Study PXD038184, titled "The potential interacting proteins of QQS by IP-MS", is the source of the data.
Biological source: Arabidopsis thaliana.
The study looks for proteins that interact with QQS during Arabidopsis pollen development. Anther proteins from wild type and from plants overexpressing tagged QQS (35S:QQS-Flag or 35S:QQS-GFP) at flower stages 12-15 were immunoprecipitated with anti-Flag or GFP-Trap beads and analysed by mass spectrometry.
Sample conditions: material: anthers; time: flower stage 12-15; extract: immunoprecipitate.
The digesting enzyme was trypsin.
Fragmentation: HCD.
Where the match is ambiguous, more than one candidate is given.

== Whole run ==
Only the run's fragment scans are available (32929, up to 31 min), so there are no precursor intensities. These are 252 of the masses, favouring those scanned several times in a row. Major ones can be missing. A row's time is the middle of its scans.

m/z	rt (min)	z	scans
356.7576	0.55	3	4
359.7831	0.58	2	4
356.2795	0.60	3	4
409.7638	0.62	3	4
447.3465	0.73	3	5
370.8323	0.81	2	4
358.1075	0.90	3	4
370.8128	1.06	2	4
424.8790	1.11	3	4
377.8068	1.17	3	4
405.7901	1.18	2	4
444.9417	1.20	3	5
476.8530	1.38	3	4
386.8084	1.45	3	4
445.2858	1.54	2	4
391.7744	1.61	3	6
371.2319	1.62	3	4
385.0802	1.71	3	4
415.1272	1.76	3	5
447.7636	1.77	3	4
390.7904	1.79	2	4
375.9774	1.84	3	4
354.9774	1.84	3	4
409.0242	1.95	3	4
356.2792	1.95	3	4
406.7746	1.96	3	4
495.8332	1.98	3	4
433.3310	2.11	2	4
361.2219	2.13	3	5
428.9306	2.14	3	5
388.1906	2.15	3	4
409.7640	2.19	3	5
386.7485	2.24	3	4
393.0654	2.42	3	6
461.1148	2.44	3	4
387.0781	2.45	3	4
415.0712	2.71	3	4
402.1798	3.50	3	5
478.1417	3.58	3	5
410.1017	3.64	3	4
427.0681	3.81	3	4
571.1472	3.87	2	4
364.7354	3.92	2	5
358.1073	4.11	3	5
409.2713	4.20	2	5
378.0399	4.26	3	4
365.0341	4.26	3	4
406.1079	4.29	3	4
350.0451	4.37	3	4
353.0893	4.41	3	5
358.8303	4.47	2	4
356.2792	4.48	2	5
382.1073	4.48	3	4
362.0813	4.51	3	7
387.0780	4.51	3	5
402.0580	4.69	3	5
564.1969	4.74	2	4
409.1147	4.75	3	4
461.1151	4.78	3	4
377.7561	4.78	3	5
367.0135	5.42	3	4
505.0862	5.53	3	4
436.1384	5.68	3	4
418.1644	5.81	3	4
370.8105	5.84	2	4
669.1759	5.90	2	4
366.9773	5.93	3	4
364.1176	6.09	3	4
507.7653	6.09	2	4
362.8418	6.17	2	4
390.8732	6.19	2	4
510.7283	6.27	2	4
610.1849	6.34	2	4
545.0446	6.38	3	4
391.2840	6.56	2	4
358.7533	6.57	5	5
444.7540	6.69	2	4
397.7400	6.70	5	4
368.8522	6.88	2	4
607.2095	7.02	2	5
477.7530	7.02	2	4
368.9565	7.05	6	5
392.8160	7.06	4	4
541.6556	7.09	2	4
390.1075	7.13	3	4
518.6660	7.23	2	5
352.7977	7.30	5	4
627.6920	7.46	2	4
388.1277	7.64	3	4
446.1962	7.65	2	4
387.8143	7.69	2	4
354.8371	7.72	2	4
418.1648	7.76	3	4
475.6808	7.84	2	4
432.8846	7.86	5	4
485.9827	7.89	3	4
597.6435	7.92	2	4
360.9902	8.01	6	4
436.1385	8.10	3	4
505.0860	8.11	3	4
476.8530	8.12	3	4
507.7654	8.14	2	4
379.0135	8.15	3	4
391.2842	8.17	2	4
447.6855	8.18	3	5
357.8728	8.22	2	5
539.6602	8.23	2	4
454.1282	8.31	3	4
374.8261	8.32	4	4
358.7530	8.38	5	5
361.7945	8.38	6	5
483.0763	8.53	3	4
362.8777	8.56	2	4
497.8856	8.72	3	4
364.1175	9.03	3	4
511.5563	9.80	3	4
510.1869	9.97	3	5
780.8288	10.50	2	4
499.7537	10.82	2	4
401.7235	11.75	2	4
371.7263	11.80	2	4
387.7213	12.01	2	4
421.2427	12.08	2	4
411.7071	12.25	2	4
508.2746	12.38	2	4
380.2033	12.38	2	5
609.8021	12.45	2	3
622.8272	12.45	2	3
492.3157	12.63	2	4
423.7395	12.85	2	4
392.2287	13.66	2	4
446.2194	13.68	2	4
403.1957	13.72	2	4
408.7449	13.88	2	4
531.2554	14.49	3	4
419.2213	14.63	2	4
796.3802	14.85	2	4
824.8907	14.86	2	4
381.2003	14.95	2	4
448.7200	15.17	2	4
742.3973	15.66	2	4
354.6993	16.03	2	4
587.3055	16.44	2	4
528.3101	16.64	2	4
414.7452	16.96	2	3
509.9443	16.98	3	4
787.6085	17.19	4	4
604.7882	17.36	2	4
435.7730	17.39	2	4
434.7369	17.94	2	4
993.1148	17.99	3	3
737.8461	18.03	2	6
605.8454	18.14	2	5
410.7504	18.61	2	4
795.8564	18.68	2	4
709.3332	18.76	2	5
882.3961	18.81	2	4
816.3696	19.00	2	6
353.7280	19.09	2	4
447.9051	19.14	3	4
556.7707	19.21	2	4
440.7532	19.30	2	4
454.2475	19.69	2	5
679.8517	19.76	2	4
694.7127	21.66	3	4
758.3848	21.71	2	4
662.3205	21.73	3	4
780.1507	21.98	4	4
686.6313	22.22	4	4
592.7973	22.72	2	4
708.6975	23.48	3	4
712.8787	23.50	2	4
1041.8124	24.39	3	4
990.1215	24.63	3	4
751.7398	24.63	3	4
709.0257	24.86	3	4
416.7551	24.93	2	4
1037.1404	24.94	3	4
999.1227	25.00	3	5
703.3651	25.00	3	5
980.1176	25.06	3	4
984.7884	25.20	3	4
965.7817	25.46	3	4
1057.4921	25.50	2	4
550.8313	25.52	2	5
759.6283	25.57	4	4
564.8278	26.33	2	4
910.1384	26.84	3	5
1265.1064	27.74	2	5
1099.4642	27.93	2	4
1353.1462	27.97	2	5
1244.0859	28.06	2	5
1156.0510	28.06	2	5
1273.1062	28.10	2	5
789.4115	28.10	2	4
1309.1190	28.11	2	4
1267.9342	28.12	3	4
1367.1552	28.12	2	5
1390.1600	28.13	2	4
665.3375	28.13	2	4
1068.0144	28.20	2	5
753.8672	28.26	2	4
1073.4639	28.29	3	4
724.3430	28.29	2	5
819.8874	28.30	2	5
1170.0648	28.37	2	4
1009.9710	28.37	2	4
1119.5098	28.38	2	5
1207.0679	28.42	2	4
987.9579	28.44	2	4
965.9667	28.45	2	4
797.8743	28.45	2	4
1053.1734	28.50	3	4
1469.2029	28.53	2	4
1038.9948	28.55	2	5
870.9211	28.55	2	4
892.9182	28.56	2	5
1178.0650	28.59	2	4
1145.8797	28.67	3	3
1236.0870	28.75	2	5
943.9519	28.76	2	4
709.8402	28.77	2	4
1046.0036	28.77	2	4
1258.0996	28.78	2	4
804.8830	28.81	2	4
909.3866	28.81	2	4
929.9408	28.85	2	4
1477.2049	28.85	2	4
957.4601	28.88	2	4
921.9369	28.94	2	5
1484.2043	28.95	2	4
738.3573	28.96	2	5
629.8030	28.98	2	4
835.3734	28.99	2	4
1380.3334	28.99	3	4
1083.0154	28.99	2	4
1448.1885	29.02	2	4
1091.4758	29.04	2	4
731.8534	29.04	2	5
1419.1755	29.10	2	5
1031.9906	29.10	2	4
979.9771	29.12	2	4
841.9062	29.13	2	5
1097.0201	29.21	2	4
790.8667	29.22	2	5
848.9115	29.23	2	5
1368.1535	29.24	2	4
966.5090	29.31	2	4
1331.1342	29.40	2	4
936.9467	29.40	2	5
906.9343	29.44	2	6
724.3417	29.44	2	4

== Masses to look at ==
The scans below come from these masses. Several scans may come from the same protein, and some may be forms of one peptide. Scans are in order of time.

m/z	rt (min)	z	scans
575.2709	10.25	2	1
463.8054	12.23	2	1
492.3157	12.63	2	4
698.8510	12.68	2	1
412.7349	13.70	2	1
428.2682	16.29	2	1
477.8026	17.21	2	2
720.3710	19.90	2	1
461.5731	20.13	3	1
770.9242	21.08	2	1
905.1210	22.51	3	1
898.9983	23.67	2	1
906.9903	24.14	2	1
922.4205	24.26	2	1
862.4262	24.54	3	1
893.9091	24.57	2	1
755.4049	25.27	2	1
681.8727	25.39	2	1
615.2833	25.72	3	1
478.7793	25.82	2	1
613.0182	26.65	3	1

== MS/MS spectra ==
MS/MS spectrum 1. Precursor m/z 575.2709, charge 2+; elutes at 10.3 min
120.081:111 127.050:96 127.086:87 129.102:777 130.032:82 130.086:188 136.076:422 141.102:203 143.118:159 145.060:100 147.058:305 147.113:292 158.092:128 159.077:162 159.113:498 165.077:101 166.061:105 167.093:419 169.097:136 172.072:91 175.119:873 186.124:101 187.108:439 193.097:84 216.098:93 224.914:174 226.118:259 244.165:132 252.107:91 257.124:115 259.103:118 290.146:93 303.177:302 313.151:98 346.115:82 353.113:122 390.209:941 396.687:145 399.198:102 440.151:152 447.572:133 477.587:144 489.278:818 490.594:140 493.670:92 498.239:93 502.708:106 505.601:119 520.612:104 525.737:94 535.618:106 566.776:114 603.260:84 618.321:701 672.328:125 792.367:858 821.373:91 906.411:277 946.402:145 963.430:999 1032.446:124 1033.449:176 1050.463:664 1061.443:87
Proposed peptides:
  VSGNC[+71.0371]EVSQR (fairly high, 90%)
Protein: UDP-sugar pyrophosphorylase (USP, Q9C5I1)
Peaks accounted for:
  127.050 SG-18 internal
  145.060 SG internal
  158.092 y1-17
  159.113 a2
  169.097 b2-18
  172.072 GN internal
  175.119 y1
  187.108 b2
  216.098 SQ internal
  226.118 b3-18
  259.103 SGN internal
  303.177 y2
  390.209 y3
  396.687 y6(2+)
  489.278 y4
  525.737 y9(2+)
  618.321 y5
  792.367 y6
  906.411 y7
  946.402 y8-17
  963.430 y8
  1032.446 y9-18
  1050.463 y9

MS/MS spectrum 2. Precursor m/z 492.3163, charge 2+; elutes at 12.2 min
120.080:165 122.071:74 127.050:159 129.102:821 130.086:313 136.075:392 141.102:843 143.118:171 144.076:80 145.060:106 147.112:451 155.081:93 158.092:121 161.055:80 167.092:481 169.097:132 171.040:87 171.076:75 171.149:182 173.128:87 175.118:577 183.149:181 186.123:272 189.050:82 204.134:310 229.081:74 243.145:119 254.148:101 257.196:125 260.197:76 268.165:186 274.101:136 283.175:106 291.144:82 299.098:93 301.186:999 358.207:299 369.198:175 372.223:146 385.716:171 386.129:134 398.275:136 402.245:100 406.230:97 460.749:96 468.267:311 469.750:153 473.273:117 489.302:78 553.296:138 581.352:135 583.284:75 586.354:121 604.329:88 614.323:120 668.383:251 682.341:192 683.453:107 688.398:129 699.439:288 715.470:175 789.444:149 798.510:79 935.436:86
Proposed peptides:
  [+57.0215]-KVIITAPGK (low, 45%)
  [+57.0215]-KVLITAPGK (low, 45%)
Leucine and isoleucine cannot be told apart here.
Protein: Glyceraldehyde-3-phosphate dehydrogenase GAPA1, chloroplastic (GAPA1, P25856) (or a close relative)
Fragments explained for the leading candidate:
  129.102 y1-18
  130.086 y1-17
  147.112 y1
  186.123 b1
  204.134 y2
  257.196 a2
  268.165 b2-17
  283.175 y3-18
  301.186 y3
  372.223 y4
  398.275 b3
  473.273 y5
  586.354 y6
  699.439 y7
  798.510 y8

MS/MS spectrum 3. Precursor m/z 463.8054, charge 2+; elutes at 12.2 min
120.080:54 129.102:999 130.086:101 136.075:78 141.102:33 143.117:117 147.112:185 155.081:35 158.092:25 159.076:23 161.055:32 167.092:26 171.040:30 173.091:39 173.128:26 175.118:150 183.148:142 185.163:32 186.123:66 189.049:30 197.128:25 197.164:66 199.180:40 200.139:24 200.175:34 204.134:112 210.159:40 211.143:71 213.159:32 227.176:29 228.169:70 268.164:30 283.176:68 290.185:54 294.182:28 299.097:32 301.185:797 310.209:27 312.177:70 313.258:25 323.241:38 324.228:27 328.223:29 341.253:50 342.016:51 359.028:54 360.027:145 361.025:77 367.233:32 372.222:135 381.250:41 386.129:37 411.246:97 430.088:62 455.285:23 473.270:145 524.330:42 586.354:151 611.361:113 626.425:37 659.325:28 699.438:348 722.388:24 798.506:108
Proposed peptides:
  KVIITAPGK (low, 50%)
  KVLITAPGK (low, 50%)
Leucine and isoleucine cannot be told apart here.
Protein: Glyceraldehyde-3-phosphate dehydrogenase GAPA1, chloroplastic (GAPA1, P25856) (or a close relative)
Fragments explained for the leading candidate:
  129.102 y1-18
  130.086 y1-17
  147.112 y1
  155.081 PG internal
  173.091 TA internal
  185.163 VI-28 internal
  186.123 y2-18
  199.180 II-28 internal
  200.175 a2
  204.134 y2
  210.159 b2-18
  211.143 b2-17
  213.159 VI internal
  227.176 II internal
  228.169 b2
  283.176 y3-18
  301.185 y3
  310.209 IIT-18 internal
  313.258 a3
  323.241 b3-18
  324.228 b3-17
  328.223 IIT internal
  341.253 b3
  372.222 y4
  473.270 y5
  586.354 y6
  626.425 b6
  699.438 y7
  798.506 y8

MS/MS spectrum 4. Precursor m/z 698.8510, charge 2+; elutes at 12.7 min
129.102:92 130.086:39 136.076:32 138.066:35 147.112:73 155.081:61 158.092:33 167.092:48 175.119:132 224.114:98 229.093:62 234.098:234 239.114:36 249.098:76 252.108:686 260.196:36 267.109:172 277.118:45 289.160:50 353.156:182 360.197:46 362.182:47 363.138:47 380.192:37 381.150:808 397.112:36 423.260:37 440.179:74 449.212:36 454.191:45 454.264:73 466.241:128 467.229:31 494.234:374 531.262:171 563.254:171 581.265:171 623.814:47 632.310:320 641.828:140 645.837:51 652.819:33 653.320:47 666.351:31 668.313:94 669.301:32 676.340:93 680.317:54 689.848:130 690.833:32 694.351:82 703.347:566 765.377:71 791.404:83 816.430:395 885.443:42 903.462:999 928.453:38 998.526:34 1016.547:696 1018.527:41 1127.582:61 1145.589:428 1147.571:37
Proposed peptides:
  GGHELSLATGNAGGR (high, 99%)
Protein: Superoxide dismutase [Cu-Zn] 1 (CSD1, P24704)
Peaks accounted for:
  158.092 y1-17
  175.119 y1
  224.114 a3
  234.098 b3-18
  239.114 HE-28 internal
  249.098 HE-18 internal
  252.108 b3
  267.109 HE internal
  289.160 y3
  353.156 a4
  360.197 y4
  362.182 HEL-18 internal
  363.138 b4-18
  380.192 HEL internal
  381.150 b4
  466.241 a5
  494.234 b5
  531.262 y6
  563.254 b6-18
  581.265 b6
  632.310 y7
  641.828 y13(2+)
  666.351 a7
  676.340 b7-18
  689.848 p-18(2+)
  694.351 b7
  703.347 y8
  816.430 y9
  885.443 y10-18
  903.462 y10
  998.526 y11-18
  1016.547 y11
  1127.582 y12-18
  1145.589 y12

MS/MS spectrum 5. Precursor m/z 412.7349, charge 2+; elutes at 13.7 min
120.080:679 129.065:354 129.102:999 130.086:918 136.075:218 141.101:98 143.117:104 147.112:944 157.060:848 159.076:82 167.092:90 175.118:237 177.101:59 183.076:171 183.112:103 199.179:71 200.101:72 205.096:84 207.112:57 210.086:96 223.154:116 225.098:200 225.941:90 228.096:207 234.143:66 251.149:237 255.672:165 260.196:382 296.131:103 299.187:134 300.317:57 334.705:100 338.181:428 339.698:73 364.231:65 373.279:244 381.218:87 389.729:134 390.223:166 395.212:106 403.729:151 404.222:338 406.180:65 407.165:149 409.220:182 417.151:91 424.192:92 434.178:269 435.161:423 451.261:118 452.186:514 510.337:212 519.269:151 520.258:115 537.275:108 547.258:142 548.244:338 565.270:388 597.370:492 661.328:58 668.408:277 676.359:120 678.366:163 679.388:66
Proposed peptides:
  [+27.9949]-QASHLLK (fairly high, 85%)
  other (very low, 15%)
Protein: Glyceraldehyde-3-phosphate dehydrogenase GAPA1, chloroplastic (GAPA1, P25856) (or a close relative)
Peaks accounted for:
  129.065 a1
  129.102 y1-18
  130.086 y1-17
  147.112 y1
  157.060 b1
  159.076 AS internal
  200.101 a2
  210.086 b2-18
  223.154 HL-28 internal
  225.098 SH internal
  228.096 b2
  251.149 HL internal
  255.672 y4(2+)
  260.196 y2
  299.187 y5(2+)
  334.705 y6(2+)
  338.181 SHL internal
  364.231 HLL internal
  373.279 y3
  403.729 p-18(2+)
  404.222 p-17(2+)
  409.220 ASHL internal
  424.192 a4
  434.178 b4-18
  435.161 b4-17
  451.261 SHLL internal
  452.186 b4
  510.337 y4
  537.275 a5
  547.258 b5-18
  548.244 b5-17
  565.270 b5
  597.370 y5
  661.328 b6-17
  668.408 y6

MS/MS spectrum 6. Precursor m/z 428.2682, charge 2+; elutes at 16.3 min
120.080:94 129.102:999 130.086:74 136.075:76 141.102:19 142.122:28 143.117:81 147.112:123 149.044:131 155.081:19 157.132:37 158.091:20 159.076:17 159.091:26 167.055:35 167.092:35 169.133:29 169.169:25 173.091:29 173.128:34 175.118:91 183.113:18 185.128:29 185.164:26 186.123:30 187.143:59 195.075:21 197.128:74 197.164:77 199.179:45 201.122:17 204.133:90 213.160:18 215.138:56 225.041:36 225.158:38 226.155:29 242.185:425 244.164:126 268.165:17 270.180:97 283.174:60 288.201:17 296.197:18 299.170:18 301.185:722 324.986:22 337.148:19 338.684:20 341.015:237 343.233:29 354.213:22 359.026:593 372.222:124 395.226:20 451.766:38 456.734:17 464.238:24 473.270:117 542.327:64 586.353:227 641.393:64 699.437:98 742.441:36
Proposed peptides:
  [+57.0215]-VIITAPGK (low, 45%)
  [+57.0215]-VLITAPGK (low, 45%)
Leucine and isoleucine cannot be told apart here.
Protein: Glyceraldehyde-3-phosphate dehydrogenase GAPA1, chloroplastic (GAPA1, P25856) (or a close relative)
Fragments explained for the leading candidate:
  129.102 a1
  130.086 y1-17
  147.112 y1
  155.081 PG internal
  173.091 TA internal
  186.123 y2-18
  187.143 IT-28 internal
  197.128 IT-18 internal
  204.133 y2
  215.138 IT internal
  242.185 a2
  270.180 b2
  283.174 y3-18
  301.185 y3
  354.213 y4-18
  372.222 y4
  473.270 y5
  586.353 y6
  699.437 y7

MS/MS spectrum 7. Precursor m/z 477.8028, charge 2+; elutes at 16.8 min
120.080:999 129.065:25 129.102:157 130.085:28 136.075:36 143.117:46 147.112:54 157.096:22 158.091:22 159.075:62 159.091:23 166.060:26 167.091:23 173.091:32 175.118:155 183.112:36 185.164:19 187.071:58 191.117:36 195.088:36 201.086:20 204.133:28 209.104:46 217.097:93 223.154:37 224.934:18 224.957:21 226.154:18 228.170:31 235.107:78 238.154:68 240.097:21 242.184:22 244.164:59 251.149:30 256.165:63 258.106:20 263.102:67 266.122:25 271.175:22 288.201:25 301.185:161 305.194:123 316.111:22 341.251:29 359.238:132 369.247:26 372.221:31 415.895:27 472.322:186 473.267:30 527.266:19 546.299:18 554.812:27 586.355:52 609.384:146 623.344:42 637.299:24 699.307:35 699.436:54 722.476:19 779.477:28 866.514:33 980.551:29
Proposed peptides:
  [+27.9949]-KVIITAPGK (very low, 30%)
  [+27.9949]-KVLITAPGK (very low, 30%)
  K[+27.9949]VIITAPGK (very low, 25%)
  other (very low, 15%)
Protein: Glyceraldehyde-3-phosphate dehydrogenase GAPA1, chloroplastic (GAPA1, P25856) (or a close relative)
Fragments explained for the leading candidate:
  129.102 a1
  130.085 y1-17
  147.112 y1
  157.096 b1
  204.133 y2
  228.170 a2
  238.154 b2-18
  256.165 b2
  301.185 y3
  341.251 a3
  369.247 b3
  372.221 y4
  473.267 y5
  586.355 y6
  699.436 y7

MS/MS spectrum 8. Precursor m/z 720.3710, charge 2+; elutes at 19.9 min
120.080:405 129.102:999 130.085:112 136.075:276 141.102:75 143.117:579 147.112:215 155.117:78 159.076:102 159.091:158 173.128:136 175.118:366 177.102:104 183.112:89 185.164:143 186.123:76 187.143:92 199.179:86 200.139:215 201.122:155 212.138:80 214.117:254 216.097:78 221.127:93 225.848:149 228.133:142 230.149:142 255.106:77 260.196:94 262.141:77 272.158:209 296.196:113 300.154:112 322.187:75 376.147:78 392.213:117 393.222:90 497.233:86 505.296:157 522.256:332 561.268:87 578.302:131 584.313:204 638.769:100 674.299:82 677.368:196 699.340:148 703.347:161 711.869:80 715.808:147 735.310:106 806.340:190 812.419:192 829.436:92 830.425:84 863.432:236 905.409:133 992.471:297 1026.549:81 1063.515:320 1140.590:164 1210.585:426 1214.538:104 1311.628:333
Proposed peptides:
  KTFAEE[+57.0215]VNAAFR (medium, 75%)
  other (very low, 25%)
Protein: Glyceraldehyde-3-phosphate dehydrogenase GAPA1, chloroplastic (GAPA1, P25856) (or a close relative), if the peptide is right
Peaks accounted for:
  120.080 F immonium
  175.118 y1
  212.138 b2-18
  230.149 b2
  322.187 y2
  393.222 y3
  578.302 y5
  677.368 y6
  863.432 y7
  992.471 y8
  1063.515 y9
  1210.585 y10
  1311.628 y11

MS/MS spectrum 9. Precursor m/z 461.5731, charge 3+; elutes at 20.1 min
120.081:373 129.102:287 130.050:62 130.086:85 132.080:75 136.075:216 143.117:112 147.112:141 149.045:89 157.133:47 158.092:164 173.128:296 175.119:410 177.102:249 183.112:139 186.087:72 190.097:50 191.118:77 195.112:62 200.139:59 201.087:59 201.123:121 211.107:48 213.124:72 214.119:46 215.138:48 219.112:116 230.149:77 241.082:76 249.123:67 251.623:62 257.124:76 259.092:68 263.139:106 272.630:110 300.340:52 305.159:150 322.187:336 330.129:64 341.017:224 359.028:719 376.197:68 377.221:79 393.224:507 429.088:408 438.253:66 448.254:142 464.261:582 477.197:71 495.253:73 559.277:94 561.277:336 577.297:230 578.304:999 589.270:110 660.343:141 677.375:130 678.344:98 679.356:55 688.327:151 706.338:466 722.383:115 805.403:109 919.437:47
Proposed peptides:
  KTFAEEVNAAFR (high, 99%)
Protein: Glyceraldehyde-3-phosphate dehydrogenase GAPA1, chloroplastic (GAPA1, P25856) (or a close relative)
Peaks accounted for:
  120.081 F immonium
  158.092 y1-17
  175.119 y1
  186.087 NA internal
  191.118 FA-28 internal
  201.087 AE internal
  213.124 b2-17
  214.119 VN internal
  219.112 FA internal
  230.149 b2
  241.082 EE-18 internal
  249.123 TF internal
  257.124 NAA internal
  259.092 EE internal
  305.159 y2-17
  322.187 y2
  330.129 AEE internal
  376.197 y3-17
  377.221 b3
  393.224 y3
  448.254 b4
  464.261 y4
  477.197 FAEE internal
  561.277 y5-17
  577.297 b5
  578.304 y5
  660.343 y6-17
  677.375 y6
  678.344 a6
  688.327 b6-18
  706.338 b6
  805.403 b7

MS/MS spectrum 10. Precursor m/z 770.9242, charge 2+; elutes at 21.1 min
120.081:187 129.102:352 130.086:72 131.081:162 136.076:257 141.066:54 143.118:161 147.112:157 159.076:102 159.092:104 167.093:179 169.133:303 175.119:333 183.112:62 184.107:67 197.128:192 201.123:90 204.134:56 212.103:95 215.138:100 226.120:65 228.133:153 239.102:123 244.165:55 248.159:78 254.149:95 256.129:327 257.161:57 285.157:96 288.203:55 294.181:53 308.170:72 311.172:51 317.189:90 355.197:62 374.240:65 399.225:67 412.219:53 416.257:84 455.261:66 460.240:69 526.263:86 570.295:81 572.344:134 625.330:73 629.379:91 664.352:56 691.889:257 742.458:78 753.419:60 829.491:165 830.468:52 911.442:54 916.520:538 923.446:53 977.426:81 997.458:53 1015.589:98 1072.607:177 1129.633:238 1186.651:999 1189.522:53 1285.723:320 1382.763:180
Proposed peptides:
  [+57.0215]-TPVGGGVSSLNVQLR (medium, 75%)
  other (very low, 25%)
Protein: hypothetical protein (AT9943_LOCUS17567, A0A7G2F3G0), if the peptide is right
Peaks accounted for:
  131.081 a1
  159.076 b1
  169.133 PV-28 internal
  175.119 y1
  183.112 SL-18 internal
  197.128 PV internal
  201.123 SL internal
  228.133 a2
  254.149 PVG internal
  256.129 b2
  288.203 y2
  311.172 PVGG internal
  355.197 b3
  412.219 b4
  416.257 y3
  455.261 LNVQ internal
  526.263 b6
  625.330 b7
  691.889 y14(2+)
  742.458 y6
  829.491 y7
  916.520 y8
  1015.589 y9
  1072.607 y10
  1129.633 y11
  1186.651 y12
  1285.723 y13
  1382.763 y14

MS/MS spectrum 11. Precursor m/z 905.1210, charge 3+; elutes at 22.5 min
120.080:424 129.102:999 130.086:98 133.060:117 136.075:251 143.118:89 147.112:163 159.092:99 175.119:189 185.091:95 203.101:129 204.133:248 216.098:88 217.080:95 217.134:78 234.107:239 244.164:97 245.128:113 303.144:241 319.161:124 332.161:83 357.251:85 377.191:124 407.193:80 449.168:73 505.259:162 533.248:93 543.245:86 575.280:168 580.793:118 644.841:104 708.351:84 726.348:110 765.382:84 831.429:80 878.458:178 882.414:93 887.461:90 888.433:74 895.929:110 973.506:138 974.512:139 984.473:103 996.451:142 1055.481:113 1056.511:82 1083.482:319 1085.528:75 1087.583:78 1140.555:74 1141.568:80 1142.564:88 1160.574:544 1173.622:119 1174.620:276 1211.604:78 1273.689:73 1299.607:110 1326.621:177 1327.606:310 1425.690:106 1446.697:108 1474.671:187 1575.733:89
Proposed peptides:
  KYDSTLGIFDADVKPSGETAISVDGK (high, 99%)
Protein: Glyceraldehyde-3-phosphate dehydrogenase GAPA1, chloroplastic (GAPA1, P25856)
Peaks accounted for:
  120.080 F immonium
  129.102 y1-18
  130.086 y1-17
  136.075 Y immonium
  147.112 y1
  204.133 y2
  319.161 y3
  407.193 b3
  449.168 FDAD internal
  505.259 y5
  580.793 y12(2+)
  644.841 y13(2+)
  708.351 b6
  765.382 b7
  878.458 b8
  1140.555 b10
  1141.568 b10+i
  1142.564 y12-18
  1160.574 y12
  1211.604 b11
  1326.621 b12
  1425.690 b13

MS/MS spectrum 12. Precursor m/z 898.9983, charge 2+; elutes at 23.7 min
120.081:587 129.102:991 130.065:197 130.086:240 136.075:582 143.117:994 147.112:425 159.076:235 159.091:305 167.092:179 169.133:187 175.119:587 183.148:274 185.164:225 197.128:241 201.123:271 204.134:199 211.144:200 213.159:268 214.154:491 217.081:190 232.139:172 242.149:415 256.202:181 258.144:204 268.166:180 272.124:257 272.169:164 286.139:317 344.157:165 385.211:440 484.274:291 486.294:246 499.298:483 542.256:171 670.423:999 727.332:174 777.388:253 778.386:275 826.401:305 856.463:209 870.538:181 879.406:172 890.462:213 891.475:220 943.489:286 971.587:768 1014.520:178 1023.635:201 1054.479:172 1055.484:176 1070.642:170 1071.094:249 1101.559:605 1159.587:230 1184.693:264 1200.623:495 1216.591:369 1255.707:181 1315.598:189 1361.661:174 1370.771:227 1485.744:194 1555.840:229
Proposed peptides:
  [+57.0215]-LAGQDANVTTVPVSVLR (medium, 65%)
  other (very low, 35%)
Protein: hypothetical protein (AT9943_LOCUS17567, A0A7G2F3G0), if the peptide is right
Peaks accounted for:
  143.117 a1
  175.119 y1
  214.154 a2
  242.149 b2
  486.294 y9(2+)
  542.256 b5
  670.423 y6
  727.332 b7
  826.401 b8
  870.538 y8
  971.587 y9
  1070.642 y10
  1184.693 y11
  1370.771 y13
  1555.840 y15

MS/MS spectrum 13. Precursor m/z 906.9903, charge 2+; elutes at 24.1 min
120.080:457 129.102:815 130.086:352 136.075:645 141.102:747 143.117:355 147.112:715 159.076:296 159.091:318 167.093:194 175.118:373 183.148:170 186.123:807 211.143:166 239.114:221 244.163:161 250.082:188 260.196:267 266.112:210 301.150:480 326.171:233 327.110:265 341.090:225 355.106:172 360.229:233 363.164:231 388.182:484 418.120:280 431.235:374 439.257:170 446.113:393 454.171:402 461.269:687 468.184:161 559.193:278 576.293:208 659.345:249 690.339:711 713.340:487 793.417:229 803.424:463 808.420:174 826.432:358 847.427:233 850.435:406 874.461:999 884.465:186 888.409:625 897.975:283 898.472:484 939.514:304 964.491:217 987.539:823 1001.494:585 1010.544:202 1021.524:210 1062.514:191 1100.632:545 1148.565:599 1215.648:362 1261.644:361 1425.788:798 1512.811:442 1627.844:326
Proposed peptides:
  [+57.0215]-KDSPLDIIAINDTGGVK (fairly high, 90%)
Protein: Glyceraldehyde-3-phosphate dehydrogenase GAPA1, chloroplastic (GAPA1, P25856)
Peaks accounted for:
  129.102 y1-18
  130.086 y1-17
  147.112 y1
  159.076 TG internal
  183.148 PL-28 internal
  186.123 b1
  211.143 PL internal
  301.150 b2
  326.171 PLD internal
  360.229 y4
  388.182 b3
  461.269 y5
  576.293 y6
  690.339 y7
  713.340 b6
  803.424 y8
  808.420 b7-18
  826.432 b7
  874.461 y9
  897.975 p-18(2+)
  898.472 p-17(2+)
  939.514 b8
  987.539 y10
  1010.544 b9
  1100.632 y11
  1215.648 y12
  1425.788 y14
  1512.811 y15
  1627.844 y16

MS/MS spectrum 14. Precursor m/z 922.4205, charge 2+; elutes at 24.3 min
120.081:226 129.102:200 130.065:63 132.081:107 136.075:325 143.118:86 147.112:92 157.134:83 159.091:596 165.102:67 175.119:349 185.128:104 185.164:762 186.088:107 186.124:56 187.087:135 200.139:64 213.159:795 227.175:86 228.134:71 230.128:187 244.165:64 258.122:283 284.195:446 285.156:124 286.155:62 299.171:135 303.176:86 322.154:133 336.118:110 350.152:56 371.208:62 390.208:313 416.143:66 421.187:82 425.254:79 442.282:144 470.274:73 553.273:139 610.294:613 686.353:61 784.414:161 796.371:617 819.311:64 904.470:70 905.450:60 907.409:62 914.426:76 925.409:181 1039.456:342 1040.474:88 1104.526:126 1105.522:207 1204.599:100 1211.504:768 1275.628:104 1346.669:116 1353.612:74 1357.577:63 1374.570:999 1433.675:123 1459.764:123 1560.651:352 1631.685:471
Proposed peptides:
  VIAWYD[+57.0215]NEWGYSQR (fairly high, 90%)
Protein: Glyceraldehyde-3-phosphate dehydrogenase GAPA1, chloroplastic (GAPA1, P25856) (or a close relative)
Peaks accounted for:
  136.075 Y immonium
  157.134 IA-28 internal
  159.091 W immonium
  175.119 y1
  185.128 IA internal
  185.164 a2
  213.159 b2
  230.128 AW-28 internal
  258.122 AW internal
  284.195 b3
  303.176 y2
  322.154 WY-28 internal
  336.118 YD[+57.0215] internal
  350.152 WY internal
  371.208 IAW internal
  390.208 y3
  416.143 D[+57.0215]NE internal
  421.187 AWY internal
  442.282 a4
  470.274 b4
  553.273 y4
  610.294 y5
  796.371 y6
  907.409 y7-18
  925.409 y7
  1039.456 y8
  1211.504 y9
  1374.570 y10
  1560.651 y11
  1631.685 y12

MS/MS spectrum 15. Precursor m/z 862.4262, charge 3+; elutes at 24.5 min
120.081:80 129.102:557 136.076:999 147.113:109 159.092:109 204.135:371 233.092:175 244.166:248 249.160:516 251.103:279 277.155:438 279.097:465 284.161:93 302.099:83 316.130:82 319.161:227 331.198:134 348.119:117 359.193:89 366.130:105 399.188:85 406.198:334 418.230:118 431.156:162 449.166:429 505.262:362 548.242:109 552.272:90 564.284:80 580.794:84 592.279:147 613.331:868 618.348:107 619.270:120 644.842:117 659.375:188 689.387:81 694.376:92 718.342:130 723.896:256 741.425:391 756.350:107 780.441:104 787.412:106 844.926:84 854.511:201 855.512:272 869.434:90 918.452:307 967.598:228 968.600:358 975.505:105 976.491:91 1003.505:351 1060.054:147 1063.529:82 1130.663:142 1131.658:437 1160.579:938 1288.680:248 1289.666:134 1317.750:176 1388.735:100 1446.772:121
Compared with scan 11, the neutral mass is about 128.08 Da lighter. The peaks in common include scan 11's y1, y2, y3, y5, y12, y12(2+) and y13(2+).
Proposed peptides:
  YDSTLGIFDADVKPSGETAISVDGK (high, 99%)
Protein: Glyceraldehyde-3-phosphate dehydrogenase GAPA1, chloroplastic (GAPA1, P25856)
Peaks accounted for:
  120.081 F immonium
  129.102 y1-18
  136.076 Y immonium
  147.113 y1
  204.135 y2
  251.103 a2
  279.097 b2
  302.099 DAD internal
  319.161 y3
  348.119 b3-18
  359.193 STLG internal
  366.130 b3
  418.230 y4
  449.166 b4-18
  505.262 y5
  580.794 y12(2+)
  618.348 y6
  619.270 b6-18
  644.842 y13(2+)
  689.387 y7
  694.376 y14(2+)
  787.412 y16(2+)
  844.926 y17(2+)
  918.452 y18(2+)
  976.491 y10
  1003.505 y20(2+)
  1060.054 y21(2+)
  1063.529 y11
  1160.579 y12
  1288.680 y13

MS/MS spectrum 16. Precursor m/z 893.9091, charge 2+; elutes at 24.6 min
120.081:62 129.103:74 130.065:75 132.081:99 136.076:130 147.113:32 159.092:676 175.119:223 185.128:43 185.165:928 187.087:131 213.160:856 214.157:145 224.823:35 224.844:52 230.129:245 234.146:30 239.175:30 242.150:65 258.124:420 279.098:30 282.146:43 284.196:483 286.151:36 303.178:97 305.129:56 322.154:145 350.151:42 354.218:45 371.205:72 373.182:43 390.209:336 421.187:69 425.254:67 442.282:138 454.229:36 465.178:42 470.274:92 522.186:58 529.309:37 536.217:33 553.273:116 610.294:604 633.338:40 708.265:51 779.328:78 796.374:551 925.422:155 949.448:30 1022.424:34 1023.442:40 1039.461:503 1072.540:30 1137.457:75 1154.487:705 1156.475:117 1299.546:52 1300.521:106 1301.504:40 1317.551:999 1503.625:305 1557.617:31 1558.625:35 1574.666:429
Against scan 14, the neutral mass is about 57.02 Da lighter. Shared peaks include that scan's y1, y2, y3, y4, y5, y6, y7 and y8. Moved by the same mass: scan 14's y9 to 1154.487, y10 to 1317.551, y11 to 1503.625, y12 to 1574.666.
Proposed peptides:
  VIAWYDNEWGYSQR (high, 99%)
Protein: Glyceraldehyde-3-phosphate dehydrogenase GAPA1, chloroplastic (GAPA1, P25856) (or a close relative)
Peaks accounted for:
  136.076 Y immonium
  159.092 W immonium
  175.119 y1
  185.128 IA internal
  185.165 a2
  213.160 b2
  230.129 AW-28 internal
  258.124 AW internal
  279.098 YD internal
  284.196 b3
  286.151 y2-17
  303.178 y2
  322.154 WY-28 internal
  350.151 WY internal
  371.205 IAW internal
  373.182 y3-17
  390.209 y3
  421.187 AWY internal
  442.282 a4
  465.178 WYD internal
  470.274 b4
  522.186 YDNE internal
  536.217 AWYD internal
  553.273 y4
  610.294 y5
  633.338 b5
  779.328 y12-17(2+)
  796.374 y6
  925.422 y7
  1022.424 y8-17
  1039.461 y8
  1137.457 y9-17
  1154.487 y9
  1299.546 y10-18
  1300.521 y10-17
  1317.551 y10
  1503.625 y11
  1574.666 y12

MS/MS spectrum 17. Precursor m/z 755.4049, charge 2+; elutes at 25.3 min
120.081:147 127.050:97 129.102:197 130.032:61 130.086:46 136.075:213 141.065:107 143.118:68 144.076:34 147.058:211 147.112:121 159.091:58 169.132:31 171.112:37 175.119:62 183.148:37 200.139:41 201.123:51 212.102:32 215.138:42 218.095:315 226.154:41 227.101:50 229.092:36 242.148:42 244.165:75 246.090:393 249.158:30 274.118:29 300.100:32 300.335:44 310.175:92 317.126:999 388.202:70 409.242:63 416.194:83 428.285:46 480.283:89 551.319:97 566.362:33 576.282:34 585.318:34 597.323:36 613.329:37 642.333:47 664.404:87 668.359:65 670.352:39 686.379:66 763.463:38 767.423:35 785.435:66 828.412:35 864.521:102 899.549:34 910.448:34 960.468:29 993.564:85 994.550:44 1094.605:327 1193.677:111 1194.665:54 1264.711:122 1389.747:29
Proposed peptides:
  C[+71.0371]AAVTETVLAAVYK (medium, 70%)
  other (very low, 30%)
Protein: Fructose-bisphosphate aldolase 5, cytosolic (FBA5, O65581), if the peptide is right
Peaks accounted for:
  129.102 y1-18
  130.086 y1-17
  136.075 Y immonium
  143.118 AV-28 internal
  147.058 a1
  147.112 y1
  171.112 AV internal
  201.123 VT internal
  218.095 a2
  242.148 AAV internal
  246.090 b2
  310.175 y2
  317.126 b3
  388.202 a4
  409.242 y3
  416.194 b4
  480.283 y4
  551.319 y5
  664.404 y6
  763.463 y7
  864.521 y8
  993.564 y9
  1094.605 y10
  1193.677 y11
  1264.711 y12

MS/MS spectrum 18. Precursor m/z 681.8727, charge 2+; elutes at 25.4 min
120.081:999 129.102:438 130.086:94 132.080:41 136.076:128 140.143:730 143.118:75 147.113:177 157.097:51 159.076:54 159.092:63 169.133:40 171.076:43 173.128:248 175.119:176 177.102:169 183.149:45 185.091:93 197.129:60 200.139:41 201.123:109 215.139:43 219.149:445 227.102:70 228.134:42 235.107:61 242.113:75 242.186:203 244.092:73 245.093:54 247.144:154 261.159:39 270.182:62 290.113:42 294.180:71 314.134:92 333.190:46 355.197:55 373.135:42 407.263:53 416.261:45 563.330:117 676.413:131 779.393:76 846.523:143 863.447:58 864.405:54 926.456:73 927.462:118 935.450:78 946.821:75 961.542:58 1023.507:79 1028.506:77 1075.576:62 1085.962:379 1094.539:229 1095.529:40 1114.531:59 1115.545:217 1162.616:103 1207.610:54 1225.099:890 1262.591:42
Proposed peptides:
  SLSNDGLLFIQR (high, 99%)
Protein: hypothetical protein (AT9943_LOCUS9940, A0A7G2EF54)
Peaks accounted for:
  120.081 F immonium
  173.128 a2
  175.119 y1
  201.123 b2
  416.261 y3
  563.330 y4
  676.413 y5
  846.523 y7
  961.542 y8
  1162.616 y10

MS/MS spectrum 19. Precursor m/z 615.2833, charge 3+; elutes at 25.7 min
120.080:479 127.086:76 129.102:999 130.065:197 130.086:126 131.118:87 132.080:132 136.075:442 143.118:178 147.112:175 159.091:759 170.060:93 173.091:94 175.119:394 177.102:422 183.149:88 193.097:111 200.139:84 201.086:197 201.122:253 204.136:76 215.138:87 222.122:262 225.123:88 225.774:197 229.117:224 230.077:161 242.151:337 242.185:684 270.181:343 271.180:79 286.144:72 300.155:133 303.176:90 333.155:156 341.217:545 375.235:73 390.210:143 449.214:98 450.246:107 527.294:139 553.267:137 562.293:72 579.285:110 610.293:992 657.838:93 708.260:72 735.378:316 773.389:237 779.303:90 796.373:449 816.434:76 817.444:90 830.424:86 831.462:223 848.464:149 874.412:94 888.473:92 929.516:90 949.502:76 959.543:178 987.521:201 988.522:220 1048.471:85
Same neutral mass as scan 14, at another charge. A modification may sit on another residue here, which would move the fragments between the two sites. Shared peaks include scan 14's y1, y2, y3, y4, y5 and y6.
Proposed peptides:
  [+57.0215]-VIAWYDNEWGYSQR (medium, 70%)
  other (very low, 30%)
Protein: Glyceraldehyde-3-phosphate dehydrogenase GAPA1, chloroplastic (GAPA1, P25856) (or a close relative), if the peptide is right
Peaks accounted for:
  129.102 a1
  136.075 Y immonium
  159.091 W immonium
  175.119 y1
  230.077 DN internal
  242.185 a2
  270.181 b2
  303.176 y2
  341.217 b3
  390.210 y3
  527.294 b4
  553.267 y4
  610.293 y5
  796.373 y6
  1048.471 b8

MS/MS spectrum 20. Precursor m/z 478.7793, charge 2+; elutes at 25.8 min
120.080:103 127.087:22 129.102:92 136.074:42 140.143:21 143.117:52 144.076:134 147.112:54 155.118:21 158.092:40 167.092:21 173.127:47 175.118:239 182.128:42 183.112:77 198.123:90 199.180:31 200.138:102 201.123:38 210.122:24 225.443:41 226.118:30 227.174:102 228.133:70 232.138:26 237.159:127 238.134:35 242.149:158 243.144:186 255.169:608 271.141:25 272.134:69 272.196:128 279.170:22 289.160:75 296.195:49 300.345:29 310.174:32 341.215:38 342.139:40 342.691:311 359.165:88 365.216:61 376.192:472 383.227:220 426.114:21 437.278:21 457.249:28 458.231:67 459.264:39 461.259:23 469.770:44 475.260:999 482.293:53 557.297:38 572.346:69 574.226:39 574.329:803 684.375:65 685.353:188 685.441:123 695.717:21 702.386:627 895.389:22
Proposed peptides:
  [+27.9949]-IIQVVSNR (fairly high, 85%)
  other (very low, 15%)
Protein: Glyceraldehyde-3-phosphate dehydrogenase GAPA1, chloroplastic (GAPA1, P25856)
Peaks accounted for:
  158.092 y1-17
  175.118 y1
  200.138 QV-28 internal
  227.174 a2
  228.133 QV internal
  237.159 b2-18
  238.134 y4(2+)
  242.149 IQ internal
  255.169 b2
  272.134 y2-17
  289.160 y2
  341.215 IQV internal
  342.691 y6-18(2+)
  359.165 y3-17
  365.216 b3-18
  376.192 y3
  383.227 b3
  457.249 y4-18
  458.231 y4-17
  469.770 p-18(2+)
  475.260 y4
  482.293 b4
  557.297 y5-17
  574.329 y5
  684.375 y6-18
  685.353 y6-17
  702.386 y6

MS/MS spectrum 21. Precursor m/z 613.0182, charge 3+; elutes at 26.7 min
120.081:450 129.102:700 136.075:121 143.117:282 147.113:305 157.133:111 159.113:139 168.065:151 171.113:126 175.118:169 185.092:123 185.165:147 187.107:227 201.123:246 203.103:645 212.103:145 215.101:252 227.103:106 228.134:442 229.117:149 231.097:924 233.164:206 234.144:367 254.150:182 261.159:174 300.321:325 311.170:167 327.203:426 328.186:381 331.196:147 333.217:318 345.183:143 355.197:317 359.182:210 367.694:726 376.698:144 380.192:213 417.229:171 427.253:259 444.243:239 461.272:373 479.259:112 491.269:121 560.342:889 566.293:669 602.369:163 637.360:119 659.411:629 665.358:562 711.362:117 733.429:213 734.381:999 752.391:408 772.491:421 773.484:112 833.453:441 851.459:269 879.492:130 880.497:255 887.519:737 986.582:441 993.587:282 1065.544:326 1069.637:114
Proposed peptides:
  [+57.0215]-VPTPNVSVVDLVVQVSK (medium, 65%)
  other (very low, 35%)
Protein: Glyceraldehyde-3-phosphate dehydrogenase GAPA1, chloroplastic (GAPA1, P25856) (or a close relative), if the peptide is right
Peaks accounted for:
  129.102 a1
  147.113 y1
  159.113 VS-28 internal
  187.107 VS internal
  201.123 DL-28 internal
  212.103 PN internal
  215.101 VD internal
  228.134 VQ internal
  229.117 DL internal
  234.144 y2
  254.150 b2
  311.170 PNV internal
  327.203 a3
  328.186 VDL internal
  333.217 y3
  355.197 b3
  427.253 VVDL internal
  444.243 y4-17
  461.272 y4
  560.342 y5
  566.293 b5
  659.411 y6
  665.358 b6
  734.381 b7-18
  752.391 b7
  772.491 y7
  833.453 b8-18
  851.459 b8
  887.519 y8
  986.582 y9
  1065.544 b10

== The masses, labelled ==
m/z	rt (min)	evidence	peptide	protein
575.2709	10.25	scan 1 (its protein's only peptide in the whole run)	VSGNC[+71.0371]EVSQR	USP (rests on one peptide)
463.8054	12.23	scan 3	KVIITAPGK (I or L uncertain)	GAPA1 (or a close relative)
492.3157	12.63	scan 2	[+57.0215]-KVIITAPGK (I or L uncertain)	GAPA1 (or a close relative)
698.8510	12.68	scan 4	GGHELSLATGNAGGR	CSD1
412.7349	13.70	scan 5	[+27.9949]-QASHLLK	GAPA1 (or a close relative)
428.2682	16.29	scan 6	[+57.0215]-VIITAPGK (I or L uncertain)	GAPA1 (or a close relative)
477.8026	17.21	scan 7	[+27.9949]-KVIITAPGK (site uncertain)	GAPA1 (or a close relative)
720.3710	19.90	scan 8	KTFAEE[+57.0215]VNAAFR (uncertain)	GAPA1 (or a close relative), if the peptide is right
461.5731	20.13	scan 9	KTFAEEVNAAFR	GAPA1 (or a close relative)
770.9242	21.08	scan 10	[+57.0215]-TPVGGGVSSLNVQLR (uncertain)	hypothetical protein (A0A7G2F3G0), if the peptide is right
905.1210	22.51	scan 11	KYDSTLGIFDADVKPSGETAISVDGK	GAPA1
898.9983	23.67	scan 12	[+57.0215]-LAGQDANVTTVPVSVLR (uncertain)	hypothetical protein (A0A7G2F3G0), if the peptide is right
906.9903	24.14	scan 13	[+57.0215]-KDSPLDIIAINDTGGVK	GAPA1
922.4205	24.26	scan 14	VIAWYD[+57.0215]NEWGYSQR	GAPA1 (or a close relative)
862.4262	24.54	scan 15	YDSTLGIFDADVKPSGETAISVDGK	GAPA1
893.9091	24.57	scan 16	VIAWYDNEWGYSQR	GAPA1 (or a close relative)
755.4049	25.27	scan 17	C[+71.0371]AAVTETVLAAVYK (uncertain)	FBA5, if the peptide is right
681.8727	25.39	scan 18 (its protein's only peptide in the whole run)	SLSNDGLLFIQR	hypothetical protein (A0A7G2EF54) (rests on one peptide)
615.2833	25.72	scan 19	[+57.0215]-VIAWYDNEWGYSQR (uncertain)	GAPA1 (or a close relative), if the peptide is right
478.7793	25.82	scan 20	[+27.9949]-IIQVVSNR	GAPA1
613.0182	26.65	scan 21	[+57.0215]-VPTPNVSVVDLVVQVSK (uncertain)	GAPA1 (or a close relative), if the peptide is right

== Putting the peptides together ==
- Scans 2, 3, 5, 6, 7, 9, 11, 13, 14, 15, 16 and 20: 9 peptides of Glyceraldehyde-3-phosphate dehydrogenase GAPA1, chloroplastic (GAPA1, P25856). These scans cover residues 84-140, 178-186, 312-323 and 370-383 of its 396 residues. 5 of the peptides could also come from a close relative. Scans 8, 19 and 21 may belong here too.